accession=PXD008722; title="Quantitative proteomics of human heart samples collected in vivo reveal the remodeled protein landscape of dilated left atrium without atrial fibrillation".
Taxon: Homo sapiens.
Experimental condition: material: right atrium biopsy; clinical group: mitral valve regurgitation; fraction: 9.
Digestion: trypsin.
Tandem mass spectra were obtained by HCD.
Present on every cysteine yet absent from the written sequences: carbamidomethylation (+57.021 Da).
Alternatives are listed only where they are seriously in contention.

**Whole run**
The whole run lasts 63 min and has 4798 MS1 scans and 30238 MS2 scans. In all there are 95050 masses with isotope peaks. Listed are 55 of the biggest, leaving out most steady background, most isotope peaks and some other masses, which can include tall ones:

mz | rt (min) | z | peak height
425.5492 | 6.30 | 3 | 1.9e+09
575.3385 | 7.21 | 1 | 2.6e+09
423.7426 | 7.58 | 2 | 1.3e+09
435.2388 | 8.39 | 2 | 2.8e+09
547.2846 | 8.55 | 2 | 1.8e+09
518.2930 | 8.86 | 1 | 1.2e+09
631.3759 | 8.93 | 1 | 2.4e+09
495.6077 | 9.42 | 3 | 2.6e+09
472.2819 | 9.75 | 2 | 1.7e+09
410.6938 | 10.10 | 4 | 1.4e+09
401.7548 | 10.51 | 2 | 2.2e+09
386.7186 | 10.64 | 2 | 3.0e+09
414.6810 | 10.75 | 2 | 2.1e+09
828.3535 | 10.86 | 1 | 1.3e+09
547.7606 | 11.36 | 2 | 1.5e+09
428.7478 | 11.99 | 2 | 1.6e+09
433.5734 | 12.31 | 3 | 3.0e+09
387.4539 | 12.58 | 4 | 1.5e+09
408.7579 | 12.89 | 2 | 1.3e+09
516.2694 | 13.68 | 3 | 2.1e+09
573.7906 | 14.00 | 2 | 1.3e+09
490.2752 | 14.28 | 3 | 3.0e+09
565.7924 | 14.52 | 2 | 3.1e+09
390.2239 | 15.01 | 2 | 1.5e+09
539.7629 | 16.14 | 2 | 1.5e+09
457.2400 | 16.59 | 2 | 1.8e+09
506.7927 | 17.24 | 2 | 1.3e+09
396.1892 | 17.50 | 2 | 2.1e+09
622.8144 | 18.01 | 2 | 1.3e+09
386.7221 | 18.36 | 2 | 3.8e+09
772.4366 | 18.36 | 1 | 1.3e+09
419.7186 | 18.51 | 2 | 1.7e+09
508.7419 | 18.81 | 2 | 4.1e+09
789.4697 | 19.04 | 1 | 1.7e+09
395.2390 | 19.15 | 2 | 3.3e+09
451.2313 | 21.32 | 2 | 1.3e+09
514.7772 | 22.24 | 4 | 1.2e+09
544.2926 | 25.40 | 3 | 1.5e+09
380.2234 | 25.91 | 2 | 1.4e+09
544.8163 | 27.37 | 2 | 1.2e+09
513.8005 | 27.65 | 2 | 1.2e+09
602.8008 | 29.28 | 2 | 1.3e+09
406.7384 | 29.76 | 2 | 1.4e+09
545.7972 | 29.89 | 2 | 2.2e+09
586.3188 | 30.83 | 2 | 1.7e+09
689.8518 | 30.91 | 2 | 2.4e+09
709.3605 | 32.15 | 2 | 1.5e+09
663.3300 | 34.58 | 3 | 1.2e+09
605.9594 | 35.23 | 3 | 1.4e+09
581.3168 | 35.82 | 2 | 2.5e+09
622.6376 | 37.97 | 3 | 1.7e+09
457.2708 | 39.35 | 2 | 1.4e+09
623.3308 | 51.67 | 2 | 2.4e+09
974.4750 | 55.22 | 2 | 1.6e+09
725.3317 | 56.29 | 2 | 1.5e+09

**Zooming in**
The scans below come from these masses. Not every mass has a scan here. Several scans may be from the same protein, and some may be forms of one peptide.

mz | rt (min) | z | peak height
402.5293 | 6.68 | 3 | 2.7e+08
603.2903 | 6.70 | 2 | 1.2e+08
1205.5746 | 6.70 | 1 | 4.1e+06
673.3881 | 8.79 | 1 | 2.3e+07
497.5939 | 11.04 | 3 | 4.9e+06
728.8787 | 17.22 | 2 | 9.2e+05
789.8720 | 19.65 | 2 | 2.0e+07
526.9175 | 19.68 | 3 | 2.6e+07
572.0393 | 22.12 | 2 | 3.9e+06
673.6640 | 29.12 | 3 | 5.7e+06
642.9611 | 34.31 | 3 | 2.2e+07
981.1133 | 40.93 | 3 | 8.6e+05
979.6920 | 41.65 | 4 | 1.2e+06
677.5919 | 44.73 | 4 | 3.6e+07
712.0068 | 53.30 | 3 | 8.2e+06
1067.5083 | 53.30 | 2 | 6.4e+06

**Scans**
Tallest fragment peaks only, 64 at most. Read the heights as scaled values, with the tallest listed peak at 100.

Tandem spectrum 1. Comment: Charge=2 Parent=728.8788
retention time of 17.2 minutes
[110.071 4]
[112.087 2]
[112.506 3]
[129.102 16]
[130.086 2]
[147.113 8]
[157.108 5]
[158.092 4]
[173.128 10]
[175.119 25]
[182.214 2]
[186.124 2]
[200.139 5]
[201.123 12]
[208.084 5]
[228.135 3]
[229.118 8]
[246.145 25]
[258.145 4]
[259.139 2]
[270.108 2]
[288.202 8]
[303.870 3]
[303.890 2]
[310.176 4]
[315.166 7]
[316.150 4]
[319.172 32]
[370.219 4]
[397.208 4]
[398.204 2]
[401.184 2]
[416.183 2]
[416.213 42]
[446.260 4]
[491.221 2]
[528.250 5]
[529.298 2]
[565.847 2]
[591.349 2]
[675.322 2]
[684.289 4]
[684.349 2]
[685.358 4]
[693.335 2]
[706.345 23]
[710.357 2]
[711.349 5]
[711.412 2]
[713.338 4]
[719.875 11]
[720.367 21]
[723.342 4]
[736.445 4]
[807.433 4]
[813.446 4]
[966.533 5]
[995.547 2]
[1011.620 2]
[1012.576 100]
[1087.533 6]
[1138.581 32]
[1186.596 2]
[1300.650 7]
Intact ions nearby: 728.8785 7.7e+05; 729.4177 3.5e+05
Sequence: RNVPVGITEGDGSR (very high)
Interpreted peaks: 175.12 -> y1 +R; 319.17 -> y3 +GS; 491.22 -> y5 +GD; 1087.53 -> y11; 1186.60 -> y12 +V; 1300.65 -> y13 +N; 370.22 -> b3 +RNV; 736.45 -> b7; 966.53 -> b9 +TE; 1138.58 -> b11 +GD; 157.11 -> y1-H2O; 158.09 -> y1-NH3; 416.18 -> y4-H2O; 719.88 -> p-H2O(2+); 720.37 -> p-NH3(2+); 112.09 -> imm R-NH3

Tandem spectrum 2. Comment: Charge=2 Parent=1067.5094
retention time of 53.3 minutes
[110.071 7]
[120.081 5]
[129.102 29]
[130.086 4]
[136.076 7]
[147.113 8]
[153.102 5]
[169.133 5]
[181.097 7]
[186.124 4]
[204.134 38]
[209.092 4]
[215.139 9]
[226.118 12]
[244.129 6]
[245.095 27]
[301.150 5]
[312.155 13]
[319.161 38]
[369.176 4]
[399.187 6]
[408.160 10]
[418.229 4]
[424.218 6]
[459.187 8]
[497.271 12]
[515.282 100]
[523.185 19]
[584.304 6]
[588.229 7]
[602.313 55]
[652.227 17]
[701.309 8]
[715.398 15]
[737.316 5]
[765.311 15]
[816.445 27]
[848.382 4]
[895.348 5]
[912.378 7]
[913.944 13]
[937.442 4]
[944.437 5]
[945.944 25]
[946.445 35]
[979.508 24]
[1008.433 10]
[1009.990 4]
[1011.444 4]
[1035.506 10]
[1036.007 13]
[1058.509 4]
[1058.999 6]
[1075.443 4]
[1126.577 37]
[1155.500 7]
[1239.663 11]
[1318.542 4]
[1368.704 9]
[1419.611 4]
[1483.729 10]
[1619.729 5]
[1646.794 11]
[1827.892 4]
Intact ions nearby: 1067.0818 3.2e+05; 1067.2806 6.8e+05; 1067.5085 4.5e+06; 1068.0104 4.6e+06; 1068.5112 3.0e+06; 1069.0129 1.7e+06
Sequence: DKPM[+15.9949]YDEIFYTLSPVDGK (very high)
Interpreted peaks: 147.11 -> y1 +K; 204.13 -> y2 +G; 319.16 -> y3 +D; 418.23 -> y4 +V; 515.28 -> y5 +P; 602.31 -> y6 +S; 715.40 -> y7 +L; 816.45 -> y8 +T; 979.51 -> y9 +Y; 1126.58 -> y10 +F; 1239.66 -> y11 +I; 1368.70 -> y12 +E; 1483.73 -> y13 +D; 1646.79 -> y14 +Y; 945.94 -> y16(2+) +PM[+15.9949]; 1009.99 -> y17(2+) +K; 244.13 -> b2 +DK; 895.35 -> b7; 1008.43 -> b8 +I; 1155.50 -> b9 +F; 1419.61 -> b11 +YT; 1619.73 -> b13 +LS; 129.10 -> y1-H2O; 130.09 -> y1-NH3; 186.12 -> y2-H2O; 301.15 -> y3-H2O; 497.27 -> y5-H2O; 584.30 -> y6-H2O; 913.94 -> y16-CH4SO(2+); 226.12 -> b2-H2O; 424.22 -> b4-CH4SO; 944.44 -> b8-CH4SO; 701.31 -> b11-H2O(2+); 1035.51 -> p-CH4SO(2+); 1058.51 -> p-H2O(2+); 1059.00 -> p-NH3(2+); 215.14 -> TL internal; 245.10 -> PM[+15.9949] internal; 312.16 -> PVD internal; 369.18 -> PVDG internal; 399.19 -> SPVD internal; 408.16 -> PM[+15.9949]Y internal; 523.19 -> PM[+15.9949]YD internal; 652.23 -> PM[+15.9949]YDE internal; 765.31 -> PM[+15.9949]YDEI internal; 120.08 -> imm F; 136.08 -> imm Y; 946.45 -> y16(2+) isotope; 1036.01 -> p-CH4SO(2+) isotope

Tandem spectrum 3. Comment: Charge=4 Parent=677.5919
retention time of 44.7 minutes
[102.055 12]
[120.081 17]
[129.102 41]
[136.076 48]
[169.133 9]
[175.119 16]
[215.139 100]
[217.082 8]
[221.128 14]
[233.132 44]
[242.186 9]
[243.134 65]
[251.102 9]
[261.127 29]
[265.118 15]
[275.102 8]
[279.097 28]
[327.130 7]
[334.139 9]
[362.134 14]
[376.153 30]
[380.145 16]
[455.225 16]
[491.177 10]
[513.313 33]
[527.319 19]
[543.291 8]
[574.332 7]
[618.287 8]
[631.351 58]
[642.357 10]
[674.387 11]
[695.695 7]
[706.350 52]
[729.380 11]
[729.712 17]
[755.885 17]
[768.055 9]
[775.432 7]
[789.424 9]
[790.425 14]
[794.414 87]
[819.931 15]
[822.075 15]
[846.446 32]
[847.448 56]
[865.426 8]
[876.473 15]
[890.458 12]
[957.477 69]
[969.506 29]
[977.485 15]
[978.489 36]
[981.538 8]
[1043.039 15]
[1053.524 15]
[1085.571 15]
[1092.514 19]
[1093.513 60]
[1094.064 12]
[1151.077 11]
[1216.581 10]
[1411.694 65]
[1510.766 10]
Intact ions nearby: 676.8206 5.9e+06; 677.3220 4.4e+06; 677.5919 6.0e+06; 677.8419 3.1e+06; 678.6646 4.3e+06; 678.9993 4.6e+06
Sequence: no peptide assigned

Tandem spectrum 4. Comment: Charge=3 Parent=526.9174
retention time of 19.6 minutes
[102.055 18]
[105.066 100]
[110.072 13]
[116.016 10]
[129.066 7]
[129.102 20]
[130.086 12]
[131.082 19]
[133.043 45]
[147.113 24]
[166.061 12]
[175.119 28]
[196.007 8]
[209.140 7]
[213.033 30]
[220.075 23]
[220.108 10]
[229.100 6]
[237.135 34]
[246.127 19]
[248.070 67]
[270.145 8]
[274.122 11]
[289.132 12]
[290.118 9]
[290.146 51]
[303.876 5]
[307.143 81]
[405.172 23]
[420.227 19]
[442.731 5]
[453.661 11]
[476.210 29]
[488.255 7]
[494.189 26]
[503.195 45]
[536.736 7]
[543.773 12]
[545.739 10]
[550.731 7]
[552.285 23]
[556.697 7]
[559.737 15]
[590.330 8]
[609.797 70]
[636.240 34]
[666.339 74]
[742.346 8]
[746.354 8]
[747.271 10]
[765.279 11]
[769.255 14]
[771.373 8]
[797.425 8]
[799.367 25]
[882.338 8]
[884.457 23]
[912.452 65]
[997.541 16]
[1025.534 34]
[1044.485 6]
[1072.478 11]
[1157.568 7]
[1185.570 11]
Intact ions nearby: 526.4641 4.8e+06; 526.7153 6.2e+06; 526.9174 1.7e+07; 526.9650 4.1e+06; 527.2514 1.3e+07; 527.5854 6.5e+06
Sequence: SCIDQNRDGIICK (very high)
Interpreted peaks: 147.11 -> y1 +K; 307.14 -> y2 +C; 420.23 -> y3 +I; 590.33 -> y5 +GI; 488.26 -> y8(2+) +NRD; 552.29 -> y9(2+) +Q; 609.80 -> y10(2+) +D; 666.34 -> y11(2+) +I; 746.35 -> y12(2+) +C; 248.07 -> b2 +SC; 129.10 -> y1-H2O; 130.09 -> y1-NH3; 289.13 -> y2-H2O; 290.12 -> y2-NH3; 543.77 -> y9-NH3(2+); 220.08 -> a2; 133.04 -> imm C(cam)

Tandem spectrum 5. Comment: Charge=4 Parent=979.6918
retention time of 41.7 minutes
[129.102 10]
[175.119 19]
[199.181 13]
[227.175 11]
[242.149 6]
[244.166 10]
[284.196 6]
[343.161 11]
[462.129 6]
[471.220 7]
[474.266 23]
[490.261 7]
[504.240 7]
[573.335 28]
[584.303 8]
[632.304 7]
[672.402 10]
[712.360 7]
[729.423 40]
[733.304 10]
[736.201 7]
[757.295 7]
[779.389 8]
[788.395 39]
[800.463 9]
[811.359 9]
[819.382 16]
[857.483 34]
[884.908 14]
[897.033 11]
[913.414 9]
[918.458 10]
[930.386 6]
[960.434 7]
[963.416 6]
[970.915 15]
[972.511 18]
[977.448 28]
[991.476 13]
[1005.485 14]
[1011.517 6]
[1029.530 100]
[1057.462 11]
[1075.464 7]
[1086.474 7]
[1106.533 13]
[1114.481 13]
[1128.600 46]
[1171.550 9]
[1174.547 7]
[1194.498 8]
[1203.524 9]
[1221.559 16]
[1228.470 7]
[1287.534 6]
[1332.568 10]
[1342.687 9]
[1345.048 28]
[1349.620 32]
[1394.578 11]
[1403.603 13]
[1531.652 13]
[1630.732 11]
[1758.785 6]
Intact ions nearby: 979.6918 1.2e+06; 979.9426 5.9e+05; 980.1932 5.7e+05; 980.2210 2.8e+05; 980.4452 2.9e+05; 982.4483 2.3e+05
Sequence: KLVHDM[+15.9949]NHPPSGEYFGQCGGCGEDVVGDGAGVVALDR (very high)
Interpreted peaks: 175.12 -> y1 +R; 474.27 -> y4 +ALD; 573.34 -> y5 +V; 672.40 -> y6 +V; 729.42 -> y7 +G; 800.46 -> y8 +A; 857.48 -> y9 +G; 972.51 -> y10 +D; 1029.53 -> y11 +G; 1128.60 -> y12 +V; 1342.69 -> y14 +DV; 991.48 -> b8; 884.91 -> b15(2+); 913.41 -> b16(2+) +G; 977.45 -> b17(2+) +Q; 1057.46 -> b18(2+) +C; 1114.48 -> b20(2+) +GG; 1194.50 -> b21(2+) +C; 1287.53 -> b23(2+) +GE; 1345.05 -> b24(2+) +D; 897.03 -> b24(3+); 1394.58 -> b25(2+) +V; 1011.52 -> y11-H2O; 284.20 -> VAL internal; 462.13 -> CGED internal

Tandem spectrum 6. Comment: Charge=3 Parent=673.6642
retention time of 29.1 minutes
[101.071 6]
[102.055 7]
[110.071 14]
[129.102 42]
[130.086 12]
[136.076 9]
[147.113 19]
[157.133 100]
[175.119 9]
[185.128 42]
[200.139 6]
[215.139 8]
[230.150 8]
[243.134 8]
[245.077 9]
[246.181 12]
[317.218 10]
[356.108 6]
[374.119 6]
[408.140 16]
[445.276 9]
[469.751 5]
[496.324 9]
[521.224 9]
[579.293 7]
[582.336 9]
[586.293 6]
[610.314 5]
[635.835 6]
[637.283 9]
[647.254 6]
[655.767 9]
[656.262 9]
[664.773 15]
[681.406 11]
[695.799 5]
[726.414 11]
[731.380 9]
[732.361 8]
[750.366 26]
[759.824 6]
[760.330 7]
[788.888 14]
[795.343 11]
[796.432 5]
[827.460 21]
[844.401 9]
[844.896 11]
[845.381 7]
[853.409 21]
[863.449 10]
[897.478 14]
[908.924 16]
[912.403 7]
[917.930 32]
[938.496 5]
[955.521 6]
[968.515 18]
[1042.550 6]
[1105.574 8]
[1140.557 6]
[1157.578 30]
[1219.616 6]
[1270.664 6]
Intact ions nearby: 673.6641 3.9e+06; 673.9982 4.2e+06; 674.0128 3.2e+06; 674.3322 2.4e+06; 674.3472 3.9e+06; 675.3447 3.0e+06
Sequence: ALEEDIENHATDVHQAVK (very high)
Interpreted peaks: 147.11 -> y1 +K; 246.18 -> y2 +V; 317.22 -> y3 +A; 445.28 -> y4 +Q; 582.34 -> y5 +H; 681.41 -> y6 +V; 796.43 -> y7 +D; 897.48 -> y8 +T; 968.52 -> y9 +A; 1105.57 -> y10 +H; 1219.62 -> y11 +N; 610.31 -> y11(2+); 731.38 -> y13(2+) +IE; 788.89 -> y14(2+) +D; 853.41 -> y15(2+) +E; 917.93 -> y16(2+) +E; 185.13 -> b2 +AL; 129.10 -> y1-H2O; 130.09 -> y1-NH3; 844.40 -> y15-H2O(2+); 844.90 -> y15-NH3(2+); 908.92 -> y16-H2O(2+); 157.13 -> a2; 215.14 -> LE-CO internal; 243.13 -> LE internal; 245.08 -> ED internal; 356.11 -> EED-H2O internal; 374.12 -> EED internal; 101.07 -> imm Q; 102.06 -> imm E; 110.07 -> imm H

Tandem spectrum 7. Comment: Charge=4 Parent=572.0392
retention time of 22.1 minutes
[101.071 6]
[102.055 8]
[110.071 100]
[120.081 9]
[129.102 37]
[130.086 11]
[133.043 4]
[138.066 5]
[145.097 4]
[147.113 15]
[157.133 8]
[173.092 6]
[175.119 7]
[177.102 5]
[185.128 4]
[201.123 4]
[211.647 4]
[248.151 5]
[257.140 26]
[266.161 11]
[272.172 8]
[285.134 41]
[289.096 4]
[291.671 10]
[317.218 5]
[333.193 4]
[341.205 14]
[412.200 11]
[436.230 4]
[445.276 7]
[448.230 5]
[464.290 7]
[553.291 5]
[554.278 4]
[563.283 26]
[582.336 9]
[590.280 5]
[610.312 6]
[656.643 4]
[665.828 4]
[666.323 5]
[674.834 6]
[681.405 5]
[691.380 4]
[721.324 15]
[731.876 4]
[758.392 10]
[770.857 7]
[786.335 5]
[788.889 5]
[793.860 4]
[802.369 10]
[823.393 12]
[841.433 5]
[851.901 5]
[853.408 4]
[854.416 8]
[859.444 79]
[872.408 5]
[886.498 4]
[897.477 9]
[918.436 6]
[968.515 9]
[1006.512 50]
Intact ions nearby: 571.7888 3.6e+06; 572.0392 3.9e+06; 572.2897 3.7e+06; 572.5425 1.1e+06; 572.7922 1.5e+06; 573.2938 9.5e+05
Sequence: HKALEEDIENHATDVHQAVK with an M+1 precursor (very high)
Interpreted peaks: 147.11 -> y1 +K; 317.22 -> y3 +AV; 445.28 -> y4 +Q; 582.34 -> y5 +H; 291.67 -> y5(2+); 681.41 -> y6 +V; 341.21 -> y6(2+); 897.48 -> y8 +TD; 968.52 -> y9 +A; 553.29 -> y10(2+) +H; 610.31 -> y11(2+) +N; 674.83 -> y12(2+) +E; 788.89 -> y14(2+) +DI; 853.41 -> y15(2+) +E; 266.16 -> b2 +HK; 823.39 -> b7; 412.20 -> b7(2+); 590.28 -> b10(2+) +IEN; 802.37 -> b14(2+); 851.90 -> b15(2+) +V; 656.64 -> b17(3+) +HQ; 129.10 -> y1-H2O; 130.09 -> y1-NH3; 665.83 -> y12-H2O(2+); 666.32 -> y12-NH3(2+); 248.15 -> b2-H2O; 793.86 -> b14-NH3(2+); 145.10 -> AT-CO internal; 157.13 -> AL-CO internal; 173.09 -> AT internal; 185.13 -> AL internal; 436.23 -> VHQA internal; 101.07 -> imm Q; 102.06 -> imm E; 110.07 -> imm H

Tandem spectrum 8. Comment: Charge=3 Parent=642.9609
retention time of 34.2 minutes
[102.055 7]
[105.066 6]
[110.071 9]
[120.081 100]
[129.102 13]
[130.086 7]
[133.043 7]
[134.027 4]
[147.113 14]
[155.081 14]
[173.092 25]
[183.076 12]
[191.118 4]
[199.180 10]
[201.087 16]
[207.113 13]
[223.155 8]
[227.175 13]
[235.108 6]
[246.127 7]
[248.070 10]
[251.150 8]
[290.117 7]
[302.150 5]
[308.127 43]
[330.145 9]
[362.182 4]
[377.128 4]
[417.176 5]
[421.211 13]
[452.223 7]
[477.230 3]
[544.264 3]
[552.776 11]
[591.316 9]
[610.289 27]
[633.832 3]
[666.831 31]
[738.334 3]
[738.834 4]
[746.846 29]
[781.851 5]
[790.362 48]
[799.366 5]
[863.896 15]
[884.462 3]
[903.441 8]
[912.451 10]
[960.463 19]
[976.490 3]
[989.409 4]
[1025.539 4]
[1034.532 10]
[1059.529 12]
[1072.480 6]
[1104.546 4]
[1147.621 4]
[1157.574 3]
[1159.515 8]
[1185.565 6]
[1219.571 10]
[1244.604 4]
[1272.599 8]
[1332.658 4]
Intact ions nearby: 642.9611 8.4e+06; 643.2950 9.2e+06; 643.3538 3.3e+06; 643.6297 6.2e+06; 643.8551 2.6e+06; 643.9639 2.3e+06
Sequence: EAFSCIDQN[+0.9840]RDGIICK (very low)
Interpreted peaks: 147.11 -> y1 +K; 976.49 -> y8; 1104.55 -> y9 +Q; 552.78 -> y9(2+); 1219.57 -> y10 +D; 610.29 -> y10(2+); 1332.66 -> y11 +I; 666.83 -> y11(2+); 746.85 -> y12(2+) +C; 790.36 -> y13(2+) +S; 863.90 -> y14(2+) +F; 201.09 -> b2 +EA; 129.10 -> y1-H2O; 130.09 -> y1-NH3; 290.12 -> y2-NH3; 544.26 -> y9-NH3(2+); 738.33 -> y12-NH3(2+); 781.85 -> y13-NH3(2+); 183.08 -> b2-H2O; 330.15 -> b3-H2O; 417.18 -> b4-H2O; 102.06 -> a1; 173.09 -> a2; 199.18 -> II-CO internal; 207.11 -> FS-CO internal; 227.18 -> II internal; 235.11 -> FS internal; 248.07 -> SC internal; 120.08 -> imm F; 133.04 -> imm C(cam); 738.83 -> y12-NH3(2+) isotope

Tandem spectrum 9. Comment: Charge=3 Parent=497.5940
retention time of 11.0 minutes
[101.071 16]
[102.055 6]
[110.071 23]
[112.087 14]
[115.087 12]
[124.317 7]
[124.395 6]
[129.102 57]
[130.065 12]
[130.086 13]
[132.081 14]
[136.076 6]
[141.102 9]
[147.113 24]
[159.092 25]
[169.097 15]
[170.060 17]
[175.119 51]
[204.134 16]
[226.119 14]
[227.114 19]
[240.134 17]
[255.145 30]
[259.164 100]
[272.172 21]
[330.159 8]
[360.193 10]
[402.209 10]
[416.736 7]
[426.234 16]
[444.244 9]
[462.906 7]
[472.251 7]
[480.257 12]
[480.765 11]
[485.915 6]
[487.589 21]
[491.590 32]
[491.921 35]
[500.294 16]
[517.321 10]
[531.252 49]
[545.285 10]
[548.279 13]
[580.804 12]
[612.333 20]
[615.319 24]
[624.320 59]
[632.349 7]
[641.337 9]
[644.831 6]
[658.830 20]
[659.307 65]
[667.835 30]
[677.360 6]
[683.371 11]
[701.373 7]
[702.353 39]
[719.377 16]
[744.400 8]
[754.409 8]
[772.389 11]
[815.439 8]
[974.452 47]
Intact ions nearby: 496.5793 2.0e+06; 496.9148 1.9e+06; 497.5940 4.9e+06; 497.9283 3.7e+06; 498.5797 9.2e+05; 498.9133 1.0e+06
Sequence: SRSAEQISDSVRR (very high)
Interpreted peaks: 175.12 -> y1 +R; 517.32 -> y4 +SVR; 259.16 -> y4(2+); 632.35 -> y5 +D; 719.38 -> y6 +S; 360.19 -> y6(2+); 416.74 -> y7(2+) +I; 480.77 -> y8(2+) +Q; 545.29 -> y9(2+) +E; 580.80 -> y10(2+) +A; 624.32 -> y11(2+) +S; 402.21 -> b4; 531.25 -> b5 +E; 659.31 -> b6 +Q; 330.16 -> b6(2+); 772.39 -> b7 +I; 974.45 -> b9 +SD; 658.83 -> b12(2+) +SVR; 500.29 -> y4-NH3; 615.32 -> y5-NH3; 701.37 -> y6-H2O; 702.35 -> y6-NH3; 815.44 -> y7-NH3; 472.25 -> y8-NH3(2+); 227.11 -> b2-NH3; 744.40 -> a7; 491.59 -> p-H2O(3+); 491.92 -> p-NH3(3+); 101.07 -> imm Q; 102.06 -> imm E; 112.09 -> imm R-NH3

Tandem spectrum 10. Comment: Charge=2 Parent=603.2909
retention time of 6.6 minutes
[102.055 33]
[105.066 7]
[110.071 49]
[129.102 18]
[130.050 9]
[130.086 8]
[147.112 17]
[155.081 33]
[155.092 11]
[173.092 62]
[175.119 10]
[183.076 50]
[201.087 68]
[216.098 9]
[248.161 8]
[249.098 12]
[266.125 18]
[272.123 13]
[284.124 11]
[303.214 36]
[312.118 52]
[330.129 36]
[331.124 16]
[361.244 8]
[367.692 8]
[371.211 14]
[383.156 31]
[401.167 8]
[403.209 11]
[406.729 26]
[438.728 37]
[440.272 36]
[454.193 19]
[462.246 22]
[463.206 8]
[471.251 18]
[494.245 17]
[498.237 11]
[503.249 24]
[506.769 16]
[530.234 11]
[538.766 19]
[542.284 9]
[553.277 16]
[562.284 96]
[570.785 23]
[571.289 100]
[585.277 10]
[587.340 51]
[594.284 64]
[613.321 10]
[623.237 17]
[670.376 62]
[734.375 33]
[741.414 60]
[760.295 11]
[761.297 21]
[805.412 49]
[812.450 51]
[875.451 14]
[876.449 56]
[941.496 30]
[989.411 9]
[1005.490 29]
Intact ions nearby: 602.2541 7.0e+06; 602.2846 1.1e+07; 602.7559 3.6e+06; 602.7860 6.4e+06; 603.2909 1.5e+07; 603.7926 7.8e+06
Sequence: EAEAAM[+15.9949]FHRK (very high)
Interpreted peaks: 147.11 -> y1 +K; 303.21 -> y2 +R; 440.27 -> y3 +H; 587.34 -> y4 +F; 734.38 -> y5 +M[+15.9949]; 367.69 -> y5(2+); 805.41 -> y6 +A; 403.21 -> y6(2+); 876.45 -> y7 +A; 438.73 -> y7(2+); 1005.49 -> y8 +E; 503.25 -> y8(2+); 538.77 -> y9(2+) +A; 201.09 -> b2 +EA; 330.13 -> b3 +E; 401.17 -> b4 +A; 530.23 -> b9(2+); 129.10 -> y1-H2O; 130.09 -> y1-NH3; 670.38 -> y5-CH4SO; 741.41 -> y6-CH4SO; 371.21 -> y6-CH4SO(2+); 812.45 -> y7-CH4SO; 406.73 -> y7-CH4SO(2+); 941.50 -> y8-CH4SO; 471.25 -> y8-CH4SO(2+); 494.25 -> y8-H2O(2+); 506.77 -> y9-CH4SO(2+); 183.08 -> b2-H2O; 312.12 -> b3-H2O; 383.16 -> b4-H2O; 454.19 -> b5-H2O; 102.06 -> a1; 173.09 -> a2; 571.29 -> p-CH4SO(2+); 594.28 -> p-H2O(2+); 272.12 -> AEA internal; 110.07 -> imm H

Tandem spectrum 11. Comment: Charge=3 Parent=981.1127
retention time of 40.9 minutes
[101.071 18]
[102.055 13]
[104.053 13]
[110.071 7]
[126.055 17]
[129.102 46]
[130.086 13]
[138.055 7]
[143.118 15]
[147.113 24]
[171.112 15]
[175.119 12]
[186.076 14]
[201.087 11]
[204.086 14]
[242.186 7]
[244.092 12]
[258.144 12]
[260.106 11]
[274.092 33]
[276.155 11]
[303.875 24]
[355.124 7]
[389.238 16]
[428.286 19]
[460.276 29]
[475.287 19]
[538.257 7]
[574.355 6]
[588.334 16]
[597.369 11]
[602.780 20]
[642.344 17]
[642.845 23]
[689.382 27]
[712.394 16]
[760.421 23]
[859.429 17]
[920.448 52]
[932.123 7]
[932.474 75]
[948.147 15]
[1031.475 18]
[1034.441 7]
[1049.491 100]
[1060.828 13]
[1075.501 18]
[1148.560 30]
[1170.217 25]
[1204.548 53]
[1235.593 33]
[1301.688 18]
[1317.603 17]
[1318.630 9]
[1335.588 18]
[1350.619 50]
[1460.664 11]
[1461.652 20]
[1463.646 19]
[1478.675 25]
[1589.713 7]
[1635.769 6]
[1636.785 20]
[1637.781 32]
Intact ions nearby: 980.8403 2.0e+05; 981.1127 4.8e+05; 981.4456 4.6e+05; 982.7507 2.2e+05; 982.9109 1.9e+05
Sequence: AVIKNADM[+15.9949]SEEMQQDSVECATQALEK (very high)
Interpreted peaks: 147.11 -> y1 +K; 276.16 -> y2 +E; 389.24 -> y3 +L; 460.28 -> y4 +A; 588.33 -> y5 +Q; 689.38 -> y6 +T; 760.42 -> y7 +A; 920.45 -> y8 +C; 1049.49 -> y9 +E; 1148.56 -> y10 +V; 1235.59 -> y11 +S; 1350.62 -> y12 +D; 1478.68 -> y13 +Q; 171.11 -> b2 +AV; 597.37 -> b6; 712.39 -> b7 +D; 859.43 -> b8 +M[+15.9949]; 1075.50 -> b10 +SE; 538.26 -> b10(2+); 1204.55 -> b11 +E; 602.78 -> b11(2+); 1335.59 -> b12 +M; 1463.65 -> b13 +Q; 129.10 -> y1-H2O; 130.09 -> y1-NH3; 258.14 -> y2-H2O; 1031.48 -> y9-H2O; 1460.66 -> y13-H2O; 1461.65 -> y13-NH3; 1589.71 -> y14-NH3; 143.12 -> a2; 242.19 -> IK internal; 244.09 -> QD internal; 260.11 -> MQ internal; 101.07 -> imm Q; 102.06 -> imm E; 104.05 -> imm M

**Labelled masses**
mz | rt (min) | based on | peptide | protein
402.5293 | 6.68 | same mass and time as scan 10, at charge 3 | EAEAAM[+15.9949]FHRK | a variant or close relative of PKM
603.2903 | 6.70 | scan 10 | EAEAAM[+15.9949]FHRK | a variant or close relative of PKM
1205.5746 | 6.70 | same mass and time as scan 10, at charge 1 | EAEAAM[+15.9949]FHRK | a variant or close relative of PKM
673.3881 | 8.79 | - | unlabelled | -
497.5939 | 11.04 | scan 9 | SRSAEQISDSVRR | SCO2
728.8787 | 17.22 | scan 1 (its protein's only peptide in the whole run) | RNVPVGITEGDGSR | ASAP3 (rests on one peptide)
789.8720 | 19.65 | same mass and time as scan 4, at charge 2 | SCIDQNRDGIICK | MYL7
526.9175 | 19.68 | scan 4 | SCIDQNRDGIICK | MYL7
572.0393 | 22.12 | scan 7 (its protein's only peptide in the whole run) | HKALEEDIENHATDVHQAVK with an M+1 precursor | MACF1 (or a close relative) (rests on one peptide)
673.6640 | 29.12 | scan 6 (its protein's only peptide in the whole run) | ALEEDIENHATDVHQAVK | MACF1 (or a close relative) (rests on one peptide)
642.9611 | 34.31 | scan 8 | EAFSCIDQN[+0.9840]RDGIICK (only a guess) | MYL7, if the peptide is right
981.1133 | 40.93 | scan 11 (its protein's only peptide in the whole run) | AVIKNADM[+15.9949]SEEMQQDSVECATQALEK | DYNLL1 (rests on one peptide)
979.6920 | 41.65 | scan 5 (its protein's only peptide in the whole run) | KLVHDM[+15.9949]NHPPSGEYFGQCGGCGEDVVGDGAGVVALDR | TRIP6 (rests on one peptide)
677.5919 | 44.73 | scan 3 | unlabelled | -
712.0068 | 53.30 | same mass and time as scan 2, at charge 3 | DKPM[+15.9949]YDEIFYTLSPVDGK | EHD3
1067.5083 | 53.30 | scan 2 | DKPM[+15.9949]YDEIFYTLSPVDGK | EHD3

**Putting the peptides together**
- Scans 6 and 7: 2 peptides of Isoform 2 of Microtubule-actin cross-linking factor 1, isoforms 1/2/3/4/5 (MACF1, Q9UPN3-2). These scans cover residues 3429-3448 of its 5430 residues. Each could also come from a close relative.